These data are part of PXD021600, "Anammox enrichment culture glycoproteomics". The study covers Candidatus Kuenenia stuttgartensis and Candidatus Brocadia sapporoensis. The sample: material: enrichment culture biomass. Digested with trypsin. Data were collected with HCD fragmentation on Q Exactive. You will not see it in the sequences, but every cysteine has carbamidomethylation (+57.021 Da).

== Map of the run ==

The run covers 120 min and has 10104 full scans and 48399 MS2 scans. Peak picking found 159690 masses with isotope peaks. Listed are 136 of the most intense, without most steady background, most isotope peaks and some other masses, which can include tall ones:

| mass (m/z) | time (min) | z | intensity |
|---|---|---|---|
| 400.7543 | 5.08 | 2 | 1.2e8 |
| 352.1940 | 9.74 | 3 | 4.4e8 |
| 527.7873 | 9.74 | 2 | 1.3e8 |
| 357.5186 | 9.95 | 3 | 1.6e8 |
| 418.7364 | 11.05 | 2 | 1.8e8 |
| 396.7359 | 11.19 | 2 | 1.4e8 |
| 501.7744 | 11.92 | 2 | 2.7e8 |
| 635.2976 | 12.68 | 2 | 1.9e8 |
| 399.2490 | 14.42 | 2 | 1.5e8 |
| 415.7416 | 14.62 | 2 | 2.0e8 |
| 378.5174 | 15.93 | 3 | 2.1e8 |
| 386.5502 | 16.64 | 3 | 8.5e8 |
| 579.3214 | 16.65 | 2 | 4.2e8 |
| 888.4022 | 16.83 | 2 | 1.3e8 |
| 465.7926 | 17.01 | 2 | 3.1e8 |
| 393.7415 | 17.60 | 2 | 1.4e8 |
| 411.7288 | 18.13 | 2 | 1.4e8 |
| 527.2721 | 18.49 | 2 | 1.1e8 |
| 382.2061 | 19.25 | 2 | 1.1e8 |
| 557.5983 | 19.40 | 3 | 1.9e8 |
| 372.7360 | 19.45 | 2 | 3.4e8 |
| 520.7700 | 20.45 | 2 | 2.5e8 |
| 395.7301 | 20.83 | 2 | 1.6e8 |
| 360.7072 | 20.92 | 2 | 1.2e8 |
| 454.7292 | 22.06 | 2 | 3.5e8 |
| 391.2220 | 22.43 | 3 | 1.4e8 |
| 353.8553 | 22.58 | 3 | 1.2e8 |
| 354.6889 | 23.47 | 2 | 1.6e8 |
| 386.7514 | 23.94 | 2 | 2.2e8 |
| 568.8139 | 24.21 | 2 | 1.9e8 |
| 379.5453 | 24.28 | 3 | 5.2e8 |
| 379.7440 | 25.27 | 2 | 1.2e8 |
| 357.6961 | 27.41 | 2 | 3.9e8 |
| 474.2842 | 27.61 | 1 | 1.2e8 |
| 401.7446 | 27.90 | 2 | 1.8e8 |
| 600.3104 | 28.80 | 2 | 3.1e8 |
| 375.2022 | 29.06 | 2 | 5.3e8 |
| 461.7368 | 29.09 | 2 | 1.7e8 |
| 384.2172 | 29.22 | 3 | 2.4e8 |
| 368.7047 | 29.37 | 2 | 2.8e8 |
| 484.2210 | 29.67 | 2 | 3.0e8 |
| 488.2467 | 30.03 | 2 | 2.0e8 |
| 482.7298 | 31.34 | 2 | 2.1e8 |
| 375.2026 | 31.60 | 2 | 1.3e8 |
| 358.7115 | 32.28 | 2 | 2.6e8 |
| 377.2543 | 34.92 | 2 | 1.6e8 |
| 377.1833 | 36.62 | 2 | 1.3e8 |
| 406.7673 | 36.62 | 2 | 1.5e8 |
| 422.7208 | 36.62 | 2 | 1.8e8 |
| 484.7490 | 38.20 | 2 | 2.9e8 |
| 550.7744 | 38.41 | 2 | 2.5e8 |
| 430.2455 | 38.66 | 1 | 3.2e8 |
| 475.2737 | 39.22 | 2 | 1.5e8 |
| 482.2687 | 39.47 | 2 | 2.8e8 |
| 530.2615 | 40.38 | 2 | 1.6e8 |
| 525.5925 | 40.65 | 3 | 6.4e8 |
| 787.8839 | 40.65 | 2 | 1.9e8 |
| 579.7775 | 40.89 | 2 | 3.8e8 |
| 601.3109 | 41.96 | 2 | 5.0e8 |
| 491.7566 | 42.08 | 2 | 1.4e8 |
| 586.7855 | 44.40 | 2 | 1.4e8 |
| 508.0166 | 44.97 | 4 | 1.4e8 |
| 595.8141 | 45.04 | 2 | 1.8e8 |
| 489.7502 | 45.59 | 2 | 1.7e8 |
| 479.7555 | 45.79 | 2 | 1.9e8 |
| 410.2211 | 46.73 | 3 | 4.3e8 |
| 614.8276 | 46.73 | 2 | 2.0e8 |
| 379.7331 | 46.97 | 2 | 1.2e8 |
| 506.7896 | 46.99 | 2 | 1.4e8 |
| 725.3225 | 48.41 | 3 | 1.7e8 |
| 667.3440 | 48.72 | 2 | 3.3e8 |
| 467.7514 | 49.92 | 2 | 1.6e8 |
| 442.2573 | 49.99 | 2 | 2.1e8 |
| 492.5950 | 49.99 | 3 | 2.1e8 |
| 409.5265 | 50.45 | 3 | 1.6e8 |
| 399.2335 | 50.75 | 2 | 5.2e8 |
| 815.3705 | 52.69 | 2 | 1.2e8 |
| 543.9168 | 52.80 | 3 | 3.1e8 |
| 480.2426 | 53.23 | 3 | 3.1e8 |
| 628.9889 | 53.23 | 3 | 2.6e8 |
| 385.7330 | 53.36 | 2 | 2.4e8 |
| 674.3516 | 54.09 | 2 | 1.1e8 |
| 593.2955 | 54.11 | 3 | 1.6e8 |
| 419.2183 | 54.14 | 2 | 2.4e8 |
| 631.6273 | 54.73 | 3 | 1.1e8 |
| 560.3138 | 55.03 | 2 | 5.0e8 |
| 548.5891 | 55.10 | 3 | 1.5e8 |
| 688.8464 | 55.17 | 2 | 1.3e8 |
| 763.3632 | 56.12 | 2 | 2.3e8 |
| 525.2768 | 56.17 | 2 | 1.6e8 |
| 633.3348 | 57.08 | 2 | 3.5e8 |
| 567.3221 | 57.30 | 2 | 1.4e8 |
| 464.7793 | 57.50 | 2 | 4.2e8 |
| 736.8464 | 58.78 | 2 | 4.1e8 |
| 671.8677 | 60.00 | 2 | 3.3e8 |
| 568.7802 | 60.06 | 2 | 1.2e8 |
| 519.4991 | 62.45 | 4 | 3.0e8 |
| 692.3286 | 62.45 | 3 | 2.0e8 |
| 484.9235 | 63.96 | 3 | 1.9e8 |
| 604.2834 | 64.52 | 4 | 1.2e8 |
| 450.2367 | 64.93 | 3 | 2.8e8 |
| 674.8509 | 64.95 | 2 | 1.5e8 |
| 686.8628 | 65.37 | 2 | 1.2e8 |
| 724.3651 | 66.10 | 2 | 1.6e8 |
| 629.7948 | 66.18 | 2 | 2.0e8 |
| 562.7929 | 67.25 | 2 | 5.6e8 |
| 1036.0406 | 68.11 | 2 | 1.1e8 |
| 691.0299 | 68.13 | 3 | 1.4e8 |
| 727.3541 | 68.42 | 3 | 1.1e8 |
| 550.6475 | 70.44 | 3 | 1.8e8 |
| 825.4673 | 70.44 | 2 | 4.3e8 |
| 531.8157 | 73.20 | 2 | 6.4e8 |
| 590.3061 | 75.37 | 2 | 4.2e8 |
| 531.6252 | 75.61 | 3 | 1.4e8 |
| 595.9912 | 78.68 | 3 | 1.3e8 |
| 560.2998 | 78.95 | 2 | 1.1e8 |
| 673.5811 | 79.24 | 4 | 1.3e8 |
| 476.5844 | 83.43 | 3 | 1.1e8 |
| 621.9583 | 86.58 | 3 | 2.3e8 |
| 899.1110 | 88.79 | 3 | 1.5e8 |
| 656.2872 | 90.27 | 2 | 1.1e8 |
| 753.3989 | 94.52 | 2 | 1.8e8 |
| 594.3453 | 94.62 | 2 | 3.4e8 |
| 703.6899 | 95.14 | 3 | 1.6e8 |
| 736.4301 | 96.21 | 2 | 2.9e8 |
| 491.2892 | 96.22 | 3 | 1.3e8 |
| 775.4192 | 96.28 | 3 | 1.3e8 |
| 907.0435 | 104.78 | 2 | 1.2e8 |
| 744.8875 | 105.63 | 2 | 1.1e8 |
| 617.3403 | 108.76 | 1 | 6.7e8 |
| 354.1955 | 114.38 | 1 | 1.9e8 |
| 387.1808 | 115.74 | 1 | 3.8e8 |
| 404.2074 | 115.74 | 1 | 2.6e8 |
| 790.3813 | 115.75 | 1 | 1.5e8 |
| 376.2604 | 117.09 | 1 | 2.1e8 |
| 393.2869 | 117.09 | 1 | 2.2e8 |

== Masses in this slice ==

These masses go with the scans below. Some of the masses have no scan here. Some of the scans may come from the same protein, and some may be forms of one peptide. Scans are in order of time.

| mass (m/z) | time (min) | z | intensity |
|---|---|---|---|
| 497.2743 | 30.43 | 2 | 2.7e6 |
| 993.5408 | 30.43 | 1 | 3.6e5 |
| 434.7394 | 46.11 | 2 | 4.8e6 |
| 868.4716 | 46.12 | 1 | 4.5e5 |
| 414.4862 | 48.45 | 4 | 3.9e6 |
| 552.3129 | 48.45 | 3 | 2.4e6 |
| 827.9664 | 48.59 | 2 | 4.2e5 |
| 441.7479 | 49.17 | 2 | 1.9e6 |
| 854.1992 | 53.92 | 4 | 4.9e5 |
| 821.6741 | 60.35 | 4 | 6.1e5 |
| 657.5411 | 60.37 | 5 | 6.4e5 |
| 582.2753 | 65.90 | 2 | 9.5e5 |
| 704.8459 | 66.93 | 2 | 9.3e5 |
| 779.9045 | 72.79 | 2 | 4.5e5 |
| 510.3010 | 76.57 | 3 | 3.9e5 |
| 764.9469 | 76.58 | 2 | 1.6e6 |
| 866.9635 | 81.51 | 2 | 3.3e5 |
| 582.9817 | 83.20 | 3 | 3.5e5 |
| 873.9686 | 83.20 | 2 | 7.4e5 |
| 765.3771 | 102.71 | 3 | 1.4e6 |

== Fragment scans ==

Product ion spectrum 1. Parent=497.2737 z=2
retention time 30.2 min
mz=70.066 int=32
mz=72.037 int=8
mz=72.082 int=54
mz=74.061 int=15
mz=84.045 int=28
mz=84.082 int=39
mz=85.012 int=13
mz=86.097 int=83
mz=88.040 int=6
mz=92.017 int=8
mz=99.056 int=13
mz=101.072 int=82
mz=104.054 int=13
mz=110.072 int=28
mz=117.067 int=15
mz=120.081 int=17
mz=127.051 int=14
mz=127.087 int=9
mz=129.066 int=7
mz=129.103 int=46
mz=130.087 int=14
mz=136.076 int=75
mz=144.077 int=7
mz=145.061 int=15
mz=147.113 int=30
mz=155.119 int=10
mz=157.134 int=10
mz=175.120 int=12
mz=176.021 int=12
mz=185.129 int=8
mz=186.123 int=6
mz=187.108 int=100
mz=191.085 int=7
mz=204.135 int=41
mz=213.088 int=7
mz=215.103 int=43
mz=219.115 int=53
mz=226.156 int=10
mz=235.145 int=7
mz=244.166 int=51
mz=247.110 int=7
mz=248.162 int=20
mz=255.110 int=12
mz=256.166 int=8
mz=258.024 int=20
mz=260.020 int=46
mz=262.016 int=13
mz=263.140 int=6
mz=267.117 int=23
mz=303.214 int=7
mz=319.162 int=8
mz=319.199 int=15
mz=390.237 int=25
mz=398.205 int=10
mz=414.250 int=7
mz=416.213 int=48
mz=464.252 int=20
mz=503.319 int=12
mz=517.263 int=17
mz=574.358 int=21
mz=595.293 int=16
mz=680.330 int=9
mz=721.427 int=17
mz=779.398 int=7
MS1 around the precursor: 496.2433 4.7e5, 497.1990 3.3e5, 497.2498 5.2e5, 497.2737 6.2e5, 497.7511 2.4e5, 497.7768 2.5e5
Match: GSQFAIAATK, 99%
Protein: 3-oxoacyl-[acyl-carrier-protein] synthase 2 (fabF, Q1Q2X4, Kuenenia stuttgartiensis)
Identified fragments:
86.097	imm(L/I)
101.072	imm(Q)
129.103	y_1-H2O
84.082	imm(K-NH3)
147.113	y_1
84.045	imm(Q-NH3)
390.237	y_4
574.358	y_6
248.162	y_2
721.427	y_7
120.081	imm(F)
74.061	imm(T)
117.067	a_2
145.061	b_2
319.199	y_3
127.051	b_2-H2O
130.087	y_1-NH3
255.110	b_3-H2O
503.319	y_5
256.166	int. AIA
Further peaks fit a co-eluting peptide: DVVYTPDGK, 2+, precursor 497.25. Ions: y_2 204.135, b_2 215.103, y_3 319.162, y_4 416.213, y_5 517.263, y_6 680.330, y_7 779.398

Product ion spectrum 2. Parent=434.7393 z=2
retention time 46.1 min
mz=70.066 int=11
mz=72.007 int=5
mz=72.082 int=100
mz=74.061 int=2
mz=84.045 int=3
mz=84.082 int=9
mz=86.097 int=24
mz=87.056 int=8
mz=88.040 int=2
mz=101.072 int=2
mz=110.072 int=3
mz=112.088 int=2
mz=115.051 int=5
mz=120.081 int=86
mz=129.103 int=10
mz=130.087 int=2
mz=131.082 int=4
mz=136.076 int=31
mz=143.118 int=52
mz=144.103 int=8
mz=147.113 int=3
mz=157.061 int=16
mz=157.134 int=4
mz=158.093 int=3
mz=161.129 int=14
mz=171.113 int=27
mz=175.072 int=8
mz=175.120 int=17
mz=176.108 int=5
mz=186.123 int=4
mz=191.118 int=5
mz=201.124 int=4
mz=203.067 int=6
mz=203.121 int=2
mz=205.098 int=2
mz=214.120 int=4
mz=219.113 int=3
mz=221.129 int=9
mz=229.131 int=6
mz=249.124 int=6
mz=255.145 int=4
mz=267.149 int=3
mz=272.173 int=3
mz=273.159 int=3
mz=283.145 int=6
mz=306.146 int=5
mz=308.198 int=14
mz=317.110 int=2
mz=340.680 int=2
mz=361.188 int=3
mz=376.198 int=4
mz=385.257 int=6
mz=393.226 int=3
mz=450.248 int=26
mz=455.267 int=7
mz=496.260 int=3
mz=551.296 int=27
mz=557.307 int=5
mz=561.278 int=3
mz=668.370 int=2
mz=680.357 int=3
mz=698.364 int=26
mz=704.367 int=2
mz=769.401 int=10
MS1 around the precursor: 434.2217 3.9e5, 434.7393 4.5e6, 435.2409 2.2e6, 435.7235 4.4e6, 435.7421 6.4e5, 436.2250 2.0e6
Match: VAFTGFAR, 99%
Protein: 3-oxoacyl-[acyl-carrier-protein] synthase 2 (fabF, Q1Q2X4, Kuenenia stuttgartiensis)
Identified fragments:
72.082	imm(V)
120.081	imm(F)
143.118	a_2
171.113	b_2
551.296	y_5
450.248	y_4
698.364	y_6
175.120	y_1
769.401	y_7
221.129	int. FT-CO
229.131	y_2-NH3
249.124	int. FT
191.118	int. AF-CO
306.146	int. FTG
376.198	y_3-NH3
158.093	y_1-NH3
393.226	y_3
267.149	y_5-H2O 2+
680.357	y_6-H2O
219.113	int. AF
205.098	int. GF
112.088	imm(R-NH3)
74.061	imm(T)
340.680	y_6-H2O 2+

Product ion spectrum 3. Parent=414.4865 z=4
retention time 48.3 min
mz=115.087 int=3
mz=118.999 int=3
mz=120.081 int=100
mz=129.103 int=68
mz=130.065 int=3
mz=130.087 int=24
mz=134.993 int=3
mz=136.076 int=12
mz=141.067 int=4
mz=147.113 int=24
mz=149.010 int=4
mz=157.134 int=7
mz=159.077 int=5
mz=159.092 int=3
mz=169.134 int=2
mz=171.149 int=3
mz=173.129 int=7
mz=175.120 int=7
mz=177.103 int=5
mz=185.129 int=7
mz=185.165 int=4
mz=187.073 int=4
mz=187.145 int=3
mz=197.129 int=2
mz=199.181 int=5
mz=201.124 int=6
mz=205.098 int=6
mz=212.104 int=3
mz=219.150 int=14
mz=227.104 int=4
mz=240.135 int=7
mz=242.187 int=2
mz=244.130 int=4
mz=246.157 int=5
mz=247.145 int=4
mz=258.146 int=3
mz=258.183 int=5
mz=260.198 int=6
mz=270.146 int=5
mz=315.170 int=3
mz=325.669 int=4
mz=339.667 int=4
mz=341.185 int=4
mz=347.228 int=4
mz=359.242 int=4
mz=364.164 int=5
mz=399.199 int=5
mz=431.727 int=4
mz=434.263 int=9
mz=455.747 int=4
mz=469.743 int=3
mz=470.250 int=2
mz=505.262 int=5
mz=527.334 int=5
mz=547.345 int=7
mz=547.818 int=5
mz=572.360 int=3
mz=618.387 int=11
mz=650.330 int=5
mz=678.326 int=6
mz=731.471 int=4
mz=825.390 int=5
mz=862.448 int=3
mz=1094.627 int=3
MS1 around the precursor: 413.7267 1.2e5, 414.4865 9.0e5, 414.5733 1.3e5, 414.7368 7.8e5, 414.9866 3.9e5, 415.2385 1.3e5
Match: VFGEKPEHLAISSIK, 99%
Protein: 3-oxoacyl-[acyl-carrier-protein] synthase 2 (fabF, Q1Q2X4, Kuenenia stuttgartiensis)
Identified fragments:
120.081	imm(F)
129.103	y_1-H2O
147.113	y_1
130.087	y_1-NH3
219.150	a_2
618.387	y_6
434.263	y_4
185.129	int. LA
157.134	int. LA-CO
240.135	int. EK-H2O
547.345	y_5
173.129	int. IS-CO
201.124	int. IS
205.098	int. FG
260.198	y_2
177.103	int. FG-CO
547.818	y_10 2+
159.077	int. GE-CO
364.164	int. PEH
731.471	y_7
347.228	y_3
187.073	int. GE
227.104	int. PE
247.145	b_2
1094.627	y_10
315.170	int. GEK
258.146	int. EK
242.187	y_2-H2O

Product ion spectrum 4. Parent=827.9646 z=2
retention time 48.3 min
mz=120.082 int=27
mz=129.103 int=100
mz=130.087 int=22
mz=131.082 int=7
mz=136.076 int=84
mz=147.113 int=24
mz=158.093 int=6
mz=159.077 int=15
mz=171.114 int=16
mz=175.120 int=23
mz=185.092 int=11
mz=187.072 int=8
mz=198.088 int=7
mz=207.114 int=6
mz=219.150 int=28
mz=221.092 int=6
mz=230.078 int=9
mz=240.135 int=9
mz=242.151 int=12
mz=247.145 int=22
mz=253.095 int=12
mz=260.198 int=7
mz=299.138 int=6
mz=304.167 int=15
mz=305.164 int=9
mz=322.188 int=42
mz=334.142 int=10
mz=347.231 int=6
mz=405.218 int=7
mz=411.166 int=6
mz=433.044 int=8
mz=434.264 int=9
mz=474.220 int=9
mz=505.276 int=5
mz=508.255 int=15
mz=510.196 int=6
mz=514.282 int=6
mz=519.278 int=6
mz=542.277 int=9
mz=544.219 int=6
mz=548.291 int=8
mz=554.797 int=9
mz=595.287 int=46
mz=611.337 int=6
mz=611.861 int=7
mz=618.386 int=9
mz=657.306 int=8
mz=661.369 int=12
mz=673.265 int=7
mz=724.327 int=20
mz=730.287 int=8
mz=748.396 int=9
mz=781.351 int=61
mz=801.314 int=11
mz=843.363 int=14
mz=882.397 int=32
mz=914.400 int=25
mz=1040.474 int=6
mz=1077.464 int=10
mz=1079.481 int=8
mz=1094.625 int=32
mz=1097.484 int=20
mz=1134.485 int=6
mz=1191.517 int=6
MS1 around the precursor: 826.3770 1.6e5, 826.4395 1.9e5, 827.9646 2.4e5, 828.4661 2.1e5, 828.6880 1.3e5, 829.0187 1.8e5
The same neutral mass as scan 3, at another charge and at about the same time. Recurring here: scan 3's b_2, y_1, y_2, y_3, y_4, y_6 and y_10.
Match: VFGEKPEHLAISSIK, 99%
Protein: 3-oxoacyl-[acyl-carrier-protein] synthase 2 (fabF, Q1Q2X4, Kuenenia stuttgartiensis)
Identified fragments:
129.103	y_1-H2O
322.188	int. HLA
1094.625	y_10
219.150	a_2
120.082	imm(F)
147.113	y_1
247.145	b_2
130.087	y_1-NH3
304.167	b_3
661.369	int. PEHLAI
334.142	int. FGE
554.797	b_10 2+
618.386	y_6
434.264	y_4
260.198	y_2
611.861	y_11 2+
611.337	b_11 2+
519.278	b_9 2+
347.231	y_3

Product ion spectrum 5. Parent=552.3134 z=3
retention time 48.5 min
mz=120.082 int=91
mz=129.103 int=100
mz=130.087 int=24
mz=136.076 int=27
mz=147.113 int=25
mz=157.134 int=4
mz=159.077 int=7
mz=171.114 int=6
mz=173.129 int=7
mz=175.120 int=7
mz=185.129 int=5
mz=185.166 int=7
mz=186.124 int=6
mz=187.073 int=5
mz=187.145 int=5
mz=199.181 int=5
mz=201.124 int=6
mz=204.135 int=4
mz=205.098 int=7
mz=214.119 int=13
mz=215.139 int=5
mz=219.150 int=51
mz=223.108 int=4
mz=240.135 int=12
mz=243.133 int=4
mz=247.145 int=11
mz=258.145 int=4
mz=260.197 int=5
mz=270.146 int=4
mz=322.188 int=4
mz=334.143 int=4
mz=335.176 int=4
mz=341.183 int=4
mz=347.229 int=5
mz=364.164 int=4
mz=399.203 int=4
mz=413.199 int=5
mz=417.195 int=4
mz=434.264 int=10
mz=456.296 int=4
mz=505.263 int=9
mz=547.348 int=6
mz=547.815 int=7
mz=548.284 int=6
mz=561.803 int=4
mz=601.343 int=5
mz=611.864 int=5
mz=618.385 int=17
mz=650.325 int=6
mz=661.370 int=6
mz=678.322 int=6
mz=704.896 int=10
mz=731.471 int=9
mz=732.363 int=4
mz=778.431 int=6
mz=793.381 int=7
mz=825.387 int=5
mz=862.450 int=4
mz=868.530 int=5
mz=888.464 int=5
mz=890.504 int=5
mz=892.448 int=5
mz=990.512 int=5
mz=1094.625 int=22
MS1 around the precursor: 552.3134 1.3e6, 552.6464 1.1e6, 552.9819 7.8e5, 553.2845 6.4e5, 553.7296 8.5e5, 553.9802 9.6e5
The same neutral mass as scan 3, at another charge and at about the same time. Recurring here: that scan's y_2, y_3, y_4, y_5, y_6, y_7, y_10 and y_10 2+.
Match: VFGEKPEHLAISSIK, 99%
Protein: 3-oxoacyl-[acyl-carrier-protein] synthase 2 (fabF, Q1Q2X4, Kuenenia stuttgartiensis)
Identified fragments:
129.103	y_1-H2O
120.082	imm(F)
219.150	a_2
147.113	y_1
130.087	y_1-NH3
1094.625	y_10
618.385	y_6
240.135	int. EK-H2O
247.145	b_2
434.264	y_4
704.896	y_13 2+
731.471	y_7
173.129	int. IS-CO
547.815	y_10 2+
159.077	int. GE-CO
205.098	int. FG
661.370	int. PEHLAI
778.431	y_14 2+
548.284	int. PEHLA
547.348	y_5
201.124	int. IS
347.229	y_3
611.864	y_11 2+
187.073	int. GE
868.530	y_8
260.197	y_2
185.129	int. LA
364.164	int. PEH
157.134	int. LA-CO
334.143	int. FGE
322.188	int. HLA
258.145	int. EK

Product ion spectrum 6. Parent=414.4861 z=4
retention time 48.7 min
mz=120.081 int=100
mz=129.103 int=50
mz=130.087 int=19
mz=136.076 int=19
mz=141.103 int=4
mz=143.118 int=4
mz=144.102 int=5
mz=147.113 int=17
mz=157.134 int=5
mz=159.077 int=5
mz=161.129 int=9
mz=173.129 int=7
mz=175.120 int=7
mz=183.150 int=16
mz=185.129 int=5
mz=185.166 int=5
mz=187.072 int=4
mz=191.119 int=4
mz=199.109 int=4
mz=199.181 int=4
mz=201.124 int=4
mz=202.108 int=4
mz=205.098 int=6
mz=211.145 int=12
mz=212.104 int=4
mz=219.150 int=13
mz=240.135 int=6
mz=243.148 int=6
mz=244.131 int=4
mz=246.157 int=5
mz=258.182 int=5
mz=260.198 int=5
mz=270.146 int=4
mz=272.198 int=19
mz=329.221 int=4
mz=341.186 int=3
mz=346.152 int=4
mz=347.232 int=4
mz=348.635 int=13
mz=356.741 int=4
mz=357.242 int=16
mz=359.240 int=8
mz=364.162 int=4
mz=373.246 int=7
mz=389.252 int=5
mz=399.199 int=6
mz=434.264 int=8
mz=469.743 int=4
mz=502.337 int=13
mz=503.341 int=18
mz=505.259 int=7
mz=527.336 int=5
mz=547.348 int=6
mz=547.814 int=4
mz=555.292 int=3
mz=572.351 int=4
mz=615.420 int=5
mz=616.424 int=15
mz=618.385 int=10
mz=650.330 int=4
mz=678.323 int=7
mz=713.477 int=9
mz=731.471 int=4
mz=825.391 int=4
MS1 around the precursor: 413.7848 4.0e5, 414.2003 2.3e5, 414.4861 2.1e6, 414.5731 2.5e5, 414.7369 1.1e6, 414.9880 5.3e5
The same neutral mass as scan 4, in a different charge state and at about the same time. The peaks in common include scan 4's y_1, y_2, y_3, y_4 and y_6.
Match: VFGEKPEHLAISSIK, 99%
Protein: 3-oxoacyl-[acyl-carrier-protein] synthase 2 (fabF, Q1Q2X4, Kuenenia stuttgartiensis)
Identified fragments:
120.081	imm(F)
129.103	y_1-H2O
130.087	y_1-NH3
147.113	y_1
219.150	a_2
618.385	y_6
434.264	y_4
547.348	y_5
260.198	y_2
346.152	int. PEH-H2O
547.814	y_10 2+
731.471	y_7
364.162	int. PEH
347.232	y_3
329.221	y_3-H2O

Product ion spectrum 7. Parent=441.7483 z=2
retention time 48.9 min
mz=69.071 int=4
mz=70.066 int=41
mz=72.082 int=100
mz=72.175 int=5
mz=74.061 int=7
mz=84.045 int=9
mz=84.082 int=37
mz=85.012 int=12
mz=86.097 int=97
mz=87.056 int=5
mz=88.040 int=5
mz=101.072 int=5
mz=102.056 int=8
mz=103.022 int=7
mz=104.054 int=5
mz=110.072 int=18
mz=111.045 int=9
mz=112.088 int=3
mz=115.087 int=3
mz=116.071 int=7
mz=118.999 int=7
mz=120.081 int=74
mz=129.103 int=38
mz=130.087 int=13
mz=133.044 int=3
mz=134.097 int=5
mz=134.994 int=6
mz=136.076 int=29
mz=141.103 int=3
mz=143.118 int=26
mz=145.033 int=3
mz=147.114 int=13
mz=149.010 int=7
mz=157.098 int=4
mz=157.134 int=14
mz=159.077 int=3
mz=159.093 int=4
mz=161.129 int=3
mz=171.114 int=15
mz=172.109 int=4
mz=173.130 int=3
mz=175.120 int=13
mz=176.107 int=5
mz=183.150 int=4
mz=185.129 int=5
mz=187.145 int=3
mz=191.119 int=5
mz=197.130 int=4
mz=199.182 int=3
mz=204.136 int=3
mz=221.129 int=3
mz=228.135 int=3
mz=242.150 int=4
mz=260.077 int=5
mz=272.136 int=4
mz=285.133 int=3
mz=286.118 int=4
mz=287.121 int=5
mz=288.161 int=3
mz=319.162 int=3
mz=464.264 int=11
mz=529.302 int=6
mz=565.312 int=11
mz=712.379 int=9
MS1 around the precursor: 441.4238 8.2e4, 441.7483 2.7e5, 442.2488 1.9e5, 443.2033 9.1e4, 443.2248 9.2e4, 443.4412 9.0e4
Match: not identified

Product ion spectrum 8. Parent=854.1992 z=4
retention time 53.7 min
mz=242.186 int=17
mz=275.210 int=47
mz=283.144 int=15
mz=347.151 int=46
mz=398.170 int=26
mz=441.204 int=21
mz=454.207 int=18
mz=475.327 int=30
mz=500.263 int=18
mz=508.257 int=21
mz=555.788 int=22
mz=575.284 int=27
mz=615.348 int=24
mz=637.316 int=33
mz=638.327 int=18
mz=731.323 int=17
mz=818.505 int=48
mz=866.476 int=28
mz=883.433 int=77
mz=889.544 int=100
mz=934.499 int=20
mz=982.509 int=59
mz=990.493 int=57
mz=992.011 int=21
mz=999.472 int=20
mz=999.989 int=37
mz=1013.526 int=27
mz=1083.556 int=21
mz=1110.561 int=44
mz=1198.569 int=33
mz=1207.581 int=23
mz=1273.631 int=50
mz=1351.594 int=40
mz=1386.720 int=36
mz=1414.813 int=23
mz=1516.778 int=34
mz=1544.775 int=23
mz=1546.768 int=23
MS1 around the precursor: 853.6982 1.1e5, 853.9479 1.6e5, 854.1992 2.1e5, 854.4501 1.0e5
Match: SANLRPEDVQYISAHGTGTPANDKAETISIKK isolated at M+2, 90%
Protein: 3-oxoacyl-[acyl-carrier-protein] synthase 2 (fabF, Q1Q2X4, Kuenenia stuttgartiensis)
Identified fragments:
889.544	y_8
883.433	b_8
982.509	b_9
990.493	b_19-H2O 2+
1273.631	b_11
818.505	y_7
275.210	y_2
1110.561	b_10
1386.720	b_12
1516.778	a_14
637.316	b_11 2+
475.327	y_4
1013.526	y_20 2+
398.170	int. PAND
615.348	y_11-NH3 2+
1544.775	b_14
1414.813	y_13
555.788	b_10 2+
1083.556	b_21 2+
441.204	int. PEDV
999.472	b_19 2+
934.499	y_18 2+
242.186	int. IK
283.144	int. PAN

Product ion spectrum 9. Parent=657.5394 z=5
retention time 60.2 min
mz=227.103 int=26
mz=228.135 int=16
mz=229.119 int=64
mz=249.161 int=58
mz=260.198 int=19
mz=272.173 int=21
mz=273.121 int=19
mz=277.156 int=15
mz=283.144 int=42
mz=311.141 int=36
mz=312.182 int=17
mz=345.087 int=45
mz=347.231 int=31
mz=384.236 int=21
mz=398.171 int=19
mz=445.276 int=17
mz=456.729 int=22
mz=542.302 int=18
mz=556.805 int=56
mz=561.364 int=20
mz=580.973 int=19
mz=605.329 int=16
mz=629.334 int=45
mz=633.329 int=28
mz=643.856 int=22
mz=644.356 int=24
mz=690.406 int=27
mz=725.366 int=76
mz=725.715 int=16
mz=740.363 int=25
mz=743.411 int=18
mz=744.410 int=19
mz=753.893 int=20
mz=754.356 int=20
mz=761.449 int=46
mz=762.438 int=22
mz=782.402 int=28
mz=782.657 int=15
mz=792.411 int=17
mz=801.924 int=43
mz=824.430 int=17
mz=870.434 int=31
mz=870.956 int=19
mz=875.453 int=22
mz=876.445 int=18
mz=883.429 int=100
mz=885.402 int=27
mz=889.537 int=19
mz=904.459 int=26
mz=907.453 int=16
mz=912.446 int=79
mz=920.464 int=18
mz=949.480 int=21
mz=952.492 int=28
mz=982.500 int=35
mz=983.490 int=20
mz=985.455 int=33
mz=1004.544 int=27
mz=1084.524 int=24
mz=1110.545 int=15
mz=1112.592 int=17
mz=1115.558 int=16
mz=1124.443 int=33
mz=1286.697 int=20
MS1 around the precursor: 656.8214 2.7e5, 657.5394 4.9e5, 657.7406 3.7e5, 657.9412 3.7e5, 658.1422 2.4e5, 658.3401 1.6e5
Match: SANLRPEDVQYISAHGTGTPANDKAETISIK, 99%
Protein: 3-oxoacyl-[acyl-carrier-protein] synthase 2 (fabF, Q1Q2X4, Kuenenia stuttgartiensis)
Identified fragments:
883.429	b_8
725.366	y_21 3+
761.449	y_7
801.924	y_16 2+
283.144	int. PAN
982.500	b_9
347.231	y_3
633.329	y_19 3+
690.406	y_6
644.356	y_12 2+ iso1
643.856	y_12 2+
949.480	y_19 2+
384.236	int. NLR
1286.697	y_12
561.364	y_5
260.198	y_2
889.537	y_8
273.121	b_3
398.171	int. PAND
744.410	y_7-NH3
920.464	b_17 2+
542.302	b_5
445.276	y_8 2+
1110.545	b_10

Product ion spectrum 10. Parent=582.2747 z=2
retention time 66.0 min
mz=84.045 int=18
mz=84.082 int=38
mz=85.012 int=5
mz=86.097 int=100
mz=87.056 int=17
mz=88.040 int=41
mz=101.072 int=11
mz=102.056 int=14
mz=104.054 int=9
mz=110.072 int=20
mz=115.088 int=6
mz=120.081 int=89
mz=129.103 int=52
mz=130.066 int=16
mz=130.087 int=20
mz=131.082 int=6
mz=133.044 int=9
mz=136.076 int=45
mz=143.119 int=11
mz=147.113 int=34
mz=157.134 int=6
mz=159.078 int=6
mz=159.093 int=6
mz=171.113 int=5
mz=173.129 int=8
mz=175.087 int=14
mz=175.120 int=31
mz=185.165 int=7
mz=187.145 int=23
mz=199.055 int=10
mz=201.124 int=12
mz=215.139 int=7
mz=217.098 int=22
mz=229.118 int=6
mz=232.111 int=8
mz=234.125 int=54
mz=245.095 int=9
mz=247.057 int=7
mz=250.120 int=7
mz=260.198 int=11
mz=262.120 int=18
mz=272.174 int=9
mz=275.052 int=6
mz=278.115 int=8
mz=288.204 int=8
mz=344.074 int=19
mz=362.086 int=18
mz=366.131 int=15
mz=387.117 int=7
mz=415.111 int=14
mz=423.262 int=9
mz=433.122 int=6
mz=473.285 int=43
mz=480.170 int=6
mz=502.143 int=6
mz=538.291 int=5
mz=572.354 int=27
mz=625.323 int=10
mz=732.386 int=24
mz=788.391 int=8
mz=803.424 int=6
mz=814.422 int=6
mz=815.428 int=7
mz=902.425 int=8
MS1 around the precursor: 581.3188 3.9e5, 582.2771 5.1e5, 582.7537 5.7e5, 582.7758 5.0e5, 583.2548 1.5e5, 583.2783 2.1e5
Match: NFNYSDYIK, 99%
Protein: 3-oxoacyl-[acyl-carrier-protein] synthase 2 (fabF, Q1Q2X4, Kuenenia stuttgartiensis)
Identified fragments:
86.097	imm(L/I)
120.081	imm(F)
234.125	a_2
129.103	y_1-H2O
136.076	imm(Y)
88.040	imm(D)
84.082	imm(K-NH3)
147.113	y_1
130.087	y_1-NH3
262.120	b_2
87.056	a_1
366.131	int. YSD
260.198	y_2
625.323	y_5
245.095	b_2-NH3
423.262	y_3
788.391	y_6
902.425	y_7
538.291	y_4

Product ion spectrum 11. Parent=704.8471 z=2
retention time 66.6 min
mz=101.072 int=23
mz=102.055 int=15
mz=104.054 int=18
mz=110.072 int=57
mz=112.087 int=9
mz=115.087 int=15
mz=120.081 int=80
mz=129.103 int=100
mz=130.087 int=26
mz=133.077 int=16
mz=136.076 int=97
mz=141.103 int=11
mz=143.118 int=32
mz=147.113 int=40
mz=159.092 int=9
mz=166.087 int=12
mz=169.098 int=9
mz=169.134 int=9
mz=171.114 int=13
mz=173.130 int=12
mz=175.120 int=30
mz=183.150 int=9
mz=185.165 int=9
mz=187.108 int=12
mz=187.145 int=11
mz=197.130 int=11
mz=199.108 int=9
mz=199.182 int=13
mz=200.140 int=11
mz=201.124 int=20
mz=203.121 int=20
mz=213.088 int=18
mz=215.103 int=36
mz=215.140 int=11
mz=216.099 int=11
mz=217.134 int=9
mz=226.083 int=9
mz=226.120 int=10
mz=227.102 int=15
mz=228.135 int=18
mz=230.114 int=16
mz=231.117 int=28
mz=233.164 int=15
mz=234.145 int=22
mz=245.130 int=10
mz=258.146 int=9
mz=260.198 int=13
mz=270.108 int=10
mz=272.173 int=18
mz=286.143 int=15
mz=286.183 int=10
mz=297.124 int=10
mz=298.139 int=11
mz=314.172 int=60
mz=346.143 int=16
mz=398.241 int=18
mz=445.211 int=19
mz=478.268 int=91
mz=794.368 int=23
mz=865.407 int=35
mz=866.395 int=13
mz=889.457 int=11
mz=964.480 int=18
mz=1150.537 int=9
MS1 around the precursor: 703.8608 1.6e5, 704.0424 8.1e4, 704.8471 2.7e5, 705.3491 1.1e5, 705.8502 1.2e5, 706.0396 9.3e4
Match: VDVMVAGGSDPFSK, 99%
Protein: 3-oxoacyl-[acyl-carrier-protein] synthase 2 (fabF, Q1Q2X4, Kuenenia stuttgartiensis)
Identified fragments:
129.103	y_1-H2O
478.268	y_4
120.081	imm(F)
314.172	b_3
147.113	y_1
215.103	b_2
865.407	y_9
130.087	y_1-NH3
794.368	y_8
234.145	y_2
445.211	b_4
228.135	int. VAG
964.480	y_10
104.054	imm(M)
346.143	int. DVM
187.108	a_2

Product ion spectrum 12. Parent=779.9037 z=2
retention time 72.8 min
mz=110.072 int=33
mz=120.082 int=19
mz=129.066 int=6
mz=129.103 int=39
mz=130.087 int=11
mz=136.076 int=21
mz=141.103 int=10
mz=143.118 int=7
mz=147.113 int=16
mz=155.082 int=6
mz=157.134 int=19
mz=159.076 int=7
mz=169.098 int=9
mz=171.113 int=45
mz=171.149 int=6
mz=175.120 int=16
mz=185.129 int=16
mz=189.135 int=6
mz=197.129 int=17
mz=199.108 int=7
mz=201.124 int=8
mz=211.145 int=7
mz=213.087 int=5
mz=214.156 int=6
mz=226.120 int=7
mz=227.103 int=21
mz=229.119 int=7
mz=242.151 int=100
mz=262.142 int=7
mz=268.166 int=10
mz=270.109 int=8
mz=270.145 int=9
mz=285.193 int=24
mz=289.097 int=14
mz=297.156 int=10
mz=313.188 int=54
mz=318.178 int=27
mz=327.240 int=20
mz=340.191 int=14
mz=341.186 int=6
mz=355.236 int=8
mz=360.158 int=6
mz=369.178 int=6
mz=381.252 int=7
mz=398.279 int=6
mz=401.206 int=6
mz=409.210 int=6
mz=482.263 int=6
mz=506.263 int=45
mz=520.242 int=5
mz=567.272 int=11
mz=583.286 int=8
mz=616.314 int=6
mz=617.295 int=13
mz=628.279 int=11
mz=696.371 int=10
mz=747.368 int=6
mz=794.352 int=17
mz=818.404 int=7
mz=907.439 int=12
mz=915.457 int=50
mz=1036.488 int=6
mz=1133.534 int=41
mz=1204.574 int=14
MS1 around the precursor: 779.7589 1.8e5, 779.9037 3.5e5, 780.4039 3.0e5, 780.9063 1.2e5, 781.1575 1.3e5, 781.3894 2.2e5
Match: LGAIAPEICQPFDK, 99%
Protein: 3-oxoacyl-[acyl-carrier-protein] synthase 2 (fabF, Q1Q2X4, Kuenenia stuttgartiensis)
Identified fragments:
242.151	b_3
313.188	int. GAIA
171.113	b_2
506.263	y_4
1133.534	y_9
129.103	y_1-H2O
327.240	a_4
120.082	imm(F)
794.352	y_6
147.113	y_1
1204.574	y_10
340.191	int. PEI
617.295	y_5-NH3
907.439	y_7
130.087	y_1-NH3
628.279	int. PEICQ
567.272	y_9 2+
355.236	b_4
143.118	a_2
262.142	y_2
360.158	int. PFD
409.210	y_3
616.314	y_5-H2O
1036.488	y_8
214.156	a_3

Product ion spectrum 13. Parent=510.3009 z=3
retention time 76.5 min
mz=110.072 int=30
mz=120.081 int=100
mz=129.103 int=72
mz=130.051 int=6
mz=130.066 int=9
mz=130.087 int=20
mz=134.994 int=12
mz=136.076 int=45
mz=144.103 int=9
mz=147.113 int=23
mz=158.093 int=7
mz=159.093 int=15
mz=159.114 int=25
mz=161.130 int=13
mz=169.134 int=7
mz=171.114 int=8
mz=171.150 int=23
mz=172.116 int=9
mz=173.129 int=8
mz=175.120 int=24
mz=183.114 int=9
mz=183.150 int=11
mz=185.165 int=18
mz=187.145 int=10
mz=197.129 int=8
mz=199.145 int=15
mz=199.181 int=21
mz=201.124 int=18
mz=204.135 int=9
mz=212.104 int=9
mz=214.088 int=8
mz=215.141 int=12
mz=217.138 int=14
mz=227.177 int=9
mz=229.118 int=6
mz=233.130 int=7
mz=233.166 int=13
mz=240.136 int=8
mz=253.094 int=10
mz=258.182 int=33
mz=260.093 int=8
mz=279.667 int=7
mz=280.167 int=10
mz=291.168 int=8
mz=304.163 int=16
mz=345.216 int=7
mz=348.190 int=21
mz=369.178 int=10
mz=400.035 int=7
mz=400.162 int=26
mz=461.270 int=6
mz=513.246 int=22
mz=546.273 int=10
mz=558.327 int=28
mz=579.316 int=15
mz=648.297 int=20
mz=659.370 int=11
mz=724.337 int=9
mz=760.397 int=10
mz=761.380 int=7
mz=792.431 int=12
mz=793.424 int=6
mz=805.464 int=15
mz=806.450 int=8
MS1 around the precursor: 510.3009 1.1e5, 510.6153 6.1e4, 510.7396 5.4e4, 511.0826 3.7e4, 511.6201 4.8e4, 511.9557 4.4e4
Match: VVITGVGMITPIGSGK, 99%
Protein: 3-oxoacyl-[acyl-carrier-protein] synthase 2 (fabF, Q1Q2X4, Kuenenia stuttgartiensis)
Identified fragments:
129.103	y_1-H2O
558.327	y_6
147.113	y_1
171.150	a_2
348.190	y_4
130.087	y_1-NH3
199.145	b_2
659.370	y_7
204.135	y_2
291.168	y_3
279.667	y_6 2+
461.270	y_5

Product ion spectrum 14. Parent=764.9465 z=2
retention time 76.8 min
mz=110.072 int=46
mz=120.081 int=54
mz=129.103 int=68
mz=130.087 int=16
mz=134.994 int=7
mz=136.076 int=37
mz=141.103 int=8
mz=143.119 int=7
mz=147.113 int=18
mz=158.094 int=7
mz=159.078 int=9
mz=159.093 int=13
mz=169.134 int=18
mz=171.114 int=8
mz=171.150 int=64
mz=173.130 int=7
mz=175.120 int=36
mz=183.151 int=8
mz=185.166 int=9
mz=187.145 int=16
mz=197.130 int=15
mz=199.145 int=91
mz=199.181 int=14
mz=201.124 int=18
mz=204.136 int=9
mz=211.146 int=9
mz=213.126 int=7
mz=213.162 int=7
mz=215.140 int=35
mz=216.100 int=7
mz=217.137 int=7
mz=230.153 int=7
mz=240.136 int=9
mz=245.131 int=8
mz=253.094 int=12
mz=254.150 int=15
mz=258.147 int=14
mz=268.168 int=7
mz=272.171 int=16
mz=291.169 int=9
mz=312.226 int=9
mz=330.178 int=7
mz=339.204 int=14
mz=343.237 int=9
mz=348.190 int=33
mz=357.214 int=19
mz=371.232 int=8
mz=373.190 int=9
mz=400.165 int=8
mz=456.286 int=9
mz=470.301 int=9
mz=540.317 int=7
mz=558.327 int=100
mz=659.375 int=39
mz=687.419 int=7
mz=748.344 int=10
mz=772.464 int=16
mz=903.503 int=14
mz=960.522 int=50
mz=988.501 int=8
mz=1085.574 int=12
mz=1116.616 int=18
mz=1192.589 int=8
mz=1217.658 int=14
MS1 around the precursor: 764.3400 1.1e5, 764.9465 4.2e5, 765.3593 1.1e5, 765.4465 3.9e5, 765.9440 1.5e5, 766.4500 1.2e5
Same neutral mass as scan 13, at another charge and at about the same time. Recurring here: scan 13's b_2, y_1, y_2, y_3, y_4, y_6 and y_7.
Match: VVITGVGMITPIGSGK, 99%
Protein: 3-oxoacyl-[acyl-carrier-protein] synthase 2 (fabF, Q1Q2X4, Kuenenia stuttgartiensis)
Identified fragments:
558.327	y_6
199.145	b_2
129.103	y_1-H2O
171.150	a_2
960.522	y_10
659.375	y_7
215.140	int. IT
348.190	y_4
147.113	y_1
1116.616	y_12
772.464	y_8
130.087	y_1-NH3
187.145	int. IT-CO
197.130	int. IT-H2O
258.147	int. TGV
1217.658	y_13
903.503	y_9
211.146	int. PI
312.226	b_3
291.169	y_3
204.136	y_2
240.136	int. TGV-H2O
159.078	int. TG
185.166	int. VI-CO
470.301	b_5
371.232	int. VITG
183.151	int. PI-CO
171.114	int. IG
245.131	int. MI
540.317	y_6-H2O
213.162	int. VI
143.119	int. IG-CO
217.137	int. MI-CO
268.168	int. PIG
330.178	y_4-H2O

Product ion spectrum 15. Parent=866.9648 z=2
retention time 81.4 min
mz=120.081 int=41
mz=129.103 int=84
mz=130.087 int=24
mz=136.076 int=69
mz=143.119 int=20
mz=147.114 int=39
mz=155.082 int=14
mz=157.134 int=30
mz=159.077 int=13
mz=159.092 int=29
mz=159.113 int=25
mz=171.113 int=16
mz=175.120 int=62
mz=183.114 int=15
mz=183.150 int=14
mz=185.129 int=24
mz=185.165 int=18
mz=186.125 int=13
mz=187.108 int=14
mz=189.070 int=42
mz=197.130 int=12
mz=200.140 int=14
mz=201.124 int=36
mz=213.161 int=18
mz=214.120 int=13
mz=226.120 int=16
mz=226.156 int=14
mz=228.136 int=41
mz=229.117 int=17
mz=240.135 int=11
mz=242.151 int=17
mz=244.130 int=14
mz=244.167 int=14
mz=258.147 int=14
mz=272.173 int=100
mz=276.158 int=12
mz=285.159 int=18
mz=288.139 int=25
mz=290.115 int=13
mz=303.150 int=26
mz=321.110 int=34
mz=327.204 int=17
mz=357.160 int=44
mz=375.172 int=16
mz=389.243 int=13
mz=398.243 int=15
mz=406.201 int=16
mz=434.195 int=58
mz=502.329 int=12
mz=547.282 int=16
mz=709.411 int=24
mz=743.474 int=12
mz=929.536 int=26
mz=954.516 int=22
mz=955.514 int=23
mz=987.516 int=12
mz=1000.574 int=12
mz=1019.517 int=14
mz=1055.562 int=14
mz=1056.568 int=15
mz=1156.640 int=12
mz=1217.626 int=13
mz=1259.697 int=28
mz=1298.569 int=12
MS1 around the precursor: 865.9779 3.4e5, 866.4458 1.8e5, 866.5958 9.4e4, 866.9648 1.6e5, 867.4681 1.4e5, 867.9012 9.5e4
Match: MGVSVGTTAGEIQILEK, 99%
Protein: 3-oxoacyl-[acyl-carrier-protein] synthase 2 (fabF, Q1Q2X4, Kuenenia stuttgartiensis)
Identified fragments:
129.103	y_1-H2O
357.160	b_4-H2O
189.070	b_2
147.114	y_1
1259.697	y_12
929.536	y_8
288.139	b_3
130.087	y_1-NH3
226.120	int. GVS-H2O
375.172	b_4
244.130	int. GVS
258.147	y_2-H2O
389.243	y_3
1000.574	y_9
276.158	y_2
743.474	y_6
502.329	y_4

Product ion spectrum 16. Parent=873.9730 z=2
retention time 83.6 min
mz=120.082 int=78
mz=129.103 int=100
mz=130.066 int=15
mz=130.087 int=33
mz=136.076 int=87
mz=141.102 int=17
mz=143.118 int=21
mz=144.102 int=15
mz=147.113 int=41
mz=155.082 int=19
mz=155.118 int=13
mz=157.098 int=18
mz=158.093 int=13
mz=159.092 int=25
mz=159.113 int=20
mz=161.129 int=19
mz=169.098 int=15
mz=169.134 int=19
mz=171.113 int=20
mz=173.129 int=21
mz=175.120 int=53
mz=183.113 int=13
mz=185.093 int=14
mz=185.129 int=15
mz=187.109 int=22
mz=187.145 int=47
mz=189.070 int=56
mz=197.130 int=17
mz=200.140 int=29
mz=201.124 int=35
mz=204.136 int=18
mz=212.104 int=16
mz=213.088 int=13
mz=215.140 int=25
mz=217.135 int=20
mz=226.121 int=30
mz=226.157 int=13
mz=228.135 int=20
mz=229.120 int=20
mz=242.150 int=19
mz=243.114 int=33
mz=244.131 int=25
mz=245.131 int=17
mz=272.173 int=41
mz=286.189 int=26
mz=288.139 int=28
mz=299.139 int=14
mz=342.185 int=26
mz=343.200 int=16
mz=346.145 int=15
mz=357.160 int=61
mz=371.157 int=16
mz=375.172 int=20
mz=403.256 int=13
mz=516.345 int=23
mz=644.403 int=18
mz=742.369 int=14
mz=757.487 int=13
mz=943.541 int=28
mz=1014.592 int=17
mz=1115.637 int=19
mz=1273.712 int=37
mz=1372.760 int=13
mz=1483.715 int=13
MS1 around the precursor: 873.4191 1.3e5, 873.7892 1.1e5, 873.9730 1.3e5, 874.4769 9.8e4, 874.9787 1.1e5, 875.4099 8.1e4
Relative to scan 15, this peptide measures about 14.02 Da heavier. Shared peaks include scan 15's b_2, b_3, b_4 and y_1. Shifted by that mass: that scan's y_3 to 403.256, y_4 to 516.345, y_6 to 757.487, y_8 to 943.541, y_9 to 1014.592.
Match: MGVSVGTTAGEIQILE[+14.0157]K, 85%; else something else, 15%
Protein: 3-oxoacyl-[acyl-carrier-protein] synthase 2 (fabF, Q1Q2X4, Kuenenia stuttgartiensis)
Identified fragments:
129.103	y_1-H2O
357.160	b_4-H2O
189.070	b_2
147.113	y_1
1273.712	y_12
130.087	y_1-NH3
226.121	int. GVS-H2O
288.139	b_3
943.541	y_8
244.131	int. GVS
516.345	y_4
375.172	b_4
1115.637	y_10
644.403	y_5
1014.592	y_9
343.200	int. GVSV
1372.760	y_13
403.256	y_3
757.487	y_6

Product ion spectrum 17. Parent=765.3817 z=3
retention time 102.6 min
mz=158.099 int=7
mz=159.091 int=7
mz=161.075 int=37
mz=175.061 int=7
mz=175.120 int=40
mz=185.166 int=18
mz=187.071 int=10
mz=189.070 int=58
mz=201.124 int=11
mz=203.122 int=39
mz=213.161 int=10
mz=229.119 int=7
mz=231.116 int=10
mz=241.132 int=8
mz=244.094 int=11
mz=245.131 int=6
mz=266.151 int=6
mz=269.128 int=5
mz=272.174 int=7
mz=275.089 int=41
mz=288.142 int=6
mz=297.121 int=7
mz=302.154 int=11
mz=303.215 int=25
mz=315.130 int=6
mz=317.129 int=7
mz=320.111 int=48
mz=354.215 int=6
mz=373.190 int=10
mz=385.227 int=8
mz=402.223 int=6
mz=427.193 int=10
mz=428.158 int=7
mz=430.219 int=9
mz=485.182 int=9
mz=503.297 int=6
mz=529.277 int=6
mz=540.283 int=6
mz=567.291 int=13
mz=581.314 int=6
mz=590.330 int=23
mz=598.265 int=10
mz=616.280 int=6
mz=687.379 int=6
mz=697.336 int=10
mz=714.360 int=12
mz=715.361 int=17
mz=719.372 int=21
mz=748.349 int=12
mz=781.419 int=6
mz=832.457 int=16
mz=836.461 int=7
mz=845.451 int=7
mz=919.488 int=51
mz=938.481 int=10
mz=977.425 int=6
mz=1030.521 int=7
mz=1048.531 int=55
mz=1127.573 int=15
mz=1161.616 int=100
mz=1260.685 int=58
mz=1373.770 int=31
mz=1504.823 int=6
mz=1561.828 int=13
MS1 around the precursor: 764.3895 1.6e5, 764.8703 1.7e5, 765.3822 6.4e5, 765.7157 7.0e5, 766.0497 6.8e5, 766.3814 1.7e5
Match: GMMVGEGAGMLVLESLESAEKR, 99%
Protein: 3-oxoacyl-[acyl-carrier-protein] synthase 2 (fabF, Q1Q2X4, Kuenenia stuttgartiensis)
Identified fragments:
1161.616	y_10
1260.685	y_11
189.070	b_2
1048.531	y_9
919.488	y_8
320.111	b_3
175.120	y_1
203.122	int. MV-CO
161.075	a_2
1373.770	y_12
303.215	y_2
590.330	y_5
719.372	y_6
185.166	int. LV-CO
832.457	y_7
1561.828	y_14
201.124	int. SL
302.154	int. GML
244.094	int. GEG
213.161	int. LV
187.071	int. GE
373.190	int. AGML
231.116	int. MV
938.481	y_18 2+
1030.521	y_9-H2O
845.451	y_16 2+
317.129	int. GAGM
781.419	y_14 2+
503.297	y_4
245.131	int. ML
288.142	int. MVG
1504.823	y_13
315.130	int. GEGA
581.314	y_10 2+

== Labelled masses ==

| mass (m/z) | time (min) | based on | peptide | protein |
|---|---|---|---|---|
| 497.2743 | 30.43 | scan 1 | GSQFAIAATK | fabF |
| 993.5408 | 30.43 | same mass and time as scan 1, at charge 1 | GSQFAIAATK | fabF |
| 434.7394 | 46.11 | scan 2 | VAFTGFAR | fabF |
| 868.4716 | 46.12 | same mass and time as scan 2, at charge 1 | VAFTGFAR | fabF |
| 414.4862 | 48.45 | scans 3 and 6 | VFGEKPEHLAISSIK | fabF |
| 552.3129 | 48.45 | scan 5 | VFGEKPEHLAISSIK | fabF |
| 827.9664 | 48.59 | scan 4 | VFGEKPEHLAISSIK | fabF |
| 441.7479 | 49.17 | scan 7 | no label | - |
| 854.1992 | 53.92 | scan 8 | SANLRPEDVQYISAHGTGTPANDKAETISIKK isolated at M+2 | fabF |
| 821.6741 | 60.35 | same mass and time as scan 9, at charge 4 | SANLRPEDVQYISAHGTGTPANDKAETISIK | fabF |
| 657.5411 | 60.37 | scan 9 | SANLRPEDVQYISAHGTGTPANDKAETISIK | fabF |
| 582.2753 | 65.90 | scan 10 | NFNYSDYIK | fabF |
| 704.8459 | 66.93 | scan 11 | VDVMVAGGSDPFSK | fabF |
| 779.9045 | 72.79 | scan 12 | LGAIAPEICQPFDK | fabF |
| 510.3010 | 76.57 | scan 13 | VVITGVGMITPIGSGK | fabF |
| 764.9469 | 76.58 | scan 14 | VVITGVGMITPIGSGK | fabF |
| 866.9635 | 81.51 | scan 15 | MGVSVGTTAGEIQILEK | fabF |
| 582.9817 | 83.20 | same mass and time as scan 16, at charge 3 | MGVSVGTTAGEIQILE[+14.0157]K | fabF |
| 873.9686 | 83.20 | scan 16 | MGVSVGTTAGEIQILE[+14.0157]K | fabF |
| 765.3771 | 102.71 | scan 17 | GMMVGEGAGMLVLESLESAEKR | fabF |

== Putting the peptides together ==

- Scans 1, 2, 3, 4, 5, 6, 8, 9, 10, 11, 12, 13, 14, 15, 16 and 17: 11 peptides of 3-oxoacyl-[acyl-carrier-protein] synthase 2 (fabF, Q1Q2X4, Kuenenia stuttgartiensis). These scans cover residues 5-20, 55-63, 73-82, 100-116, 182-217, 221-242 and 282-328 of its 406 residues.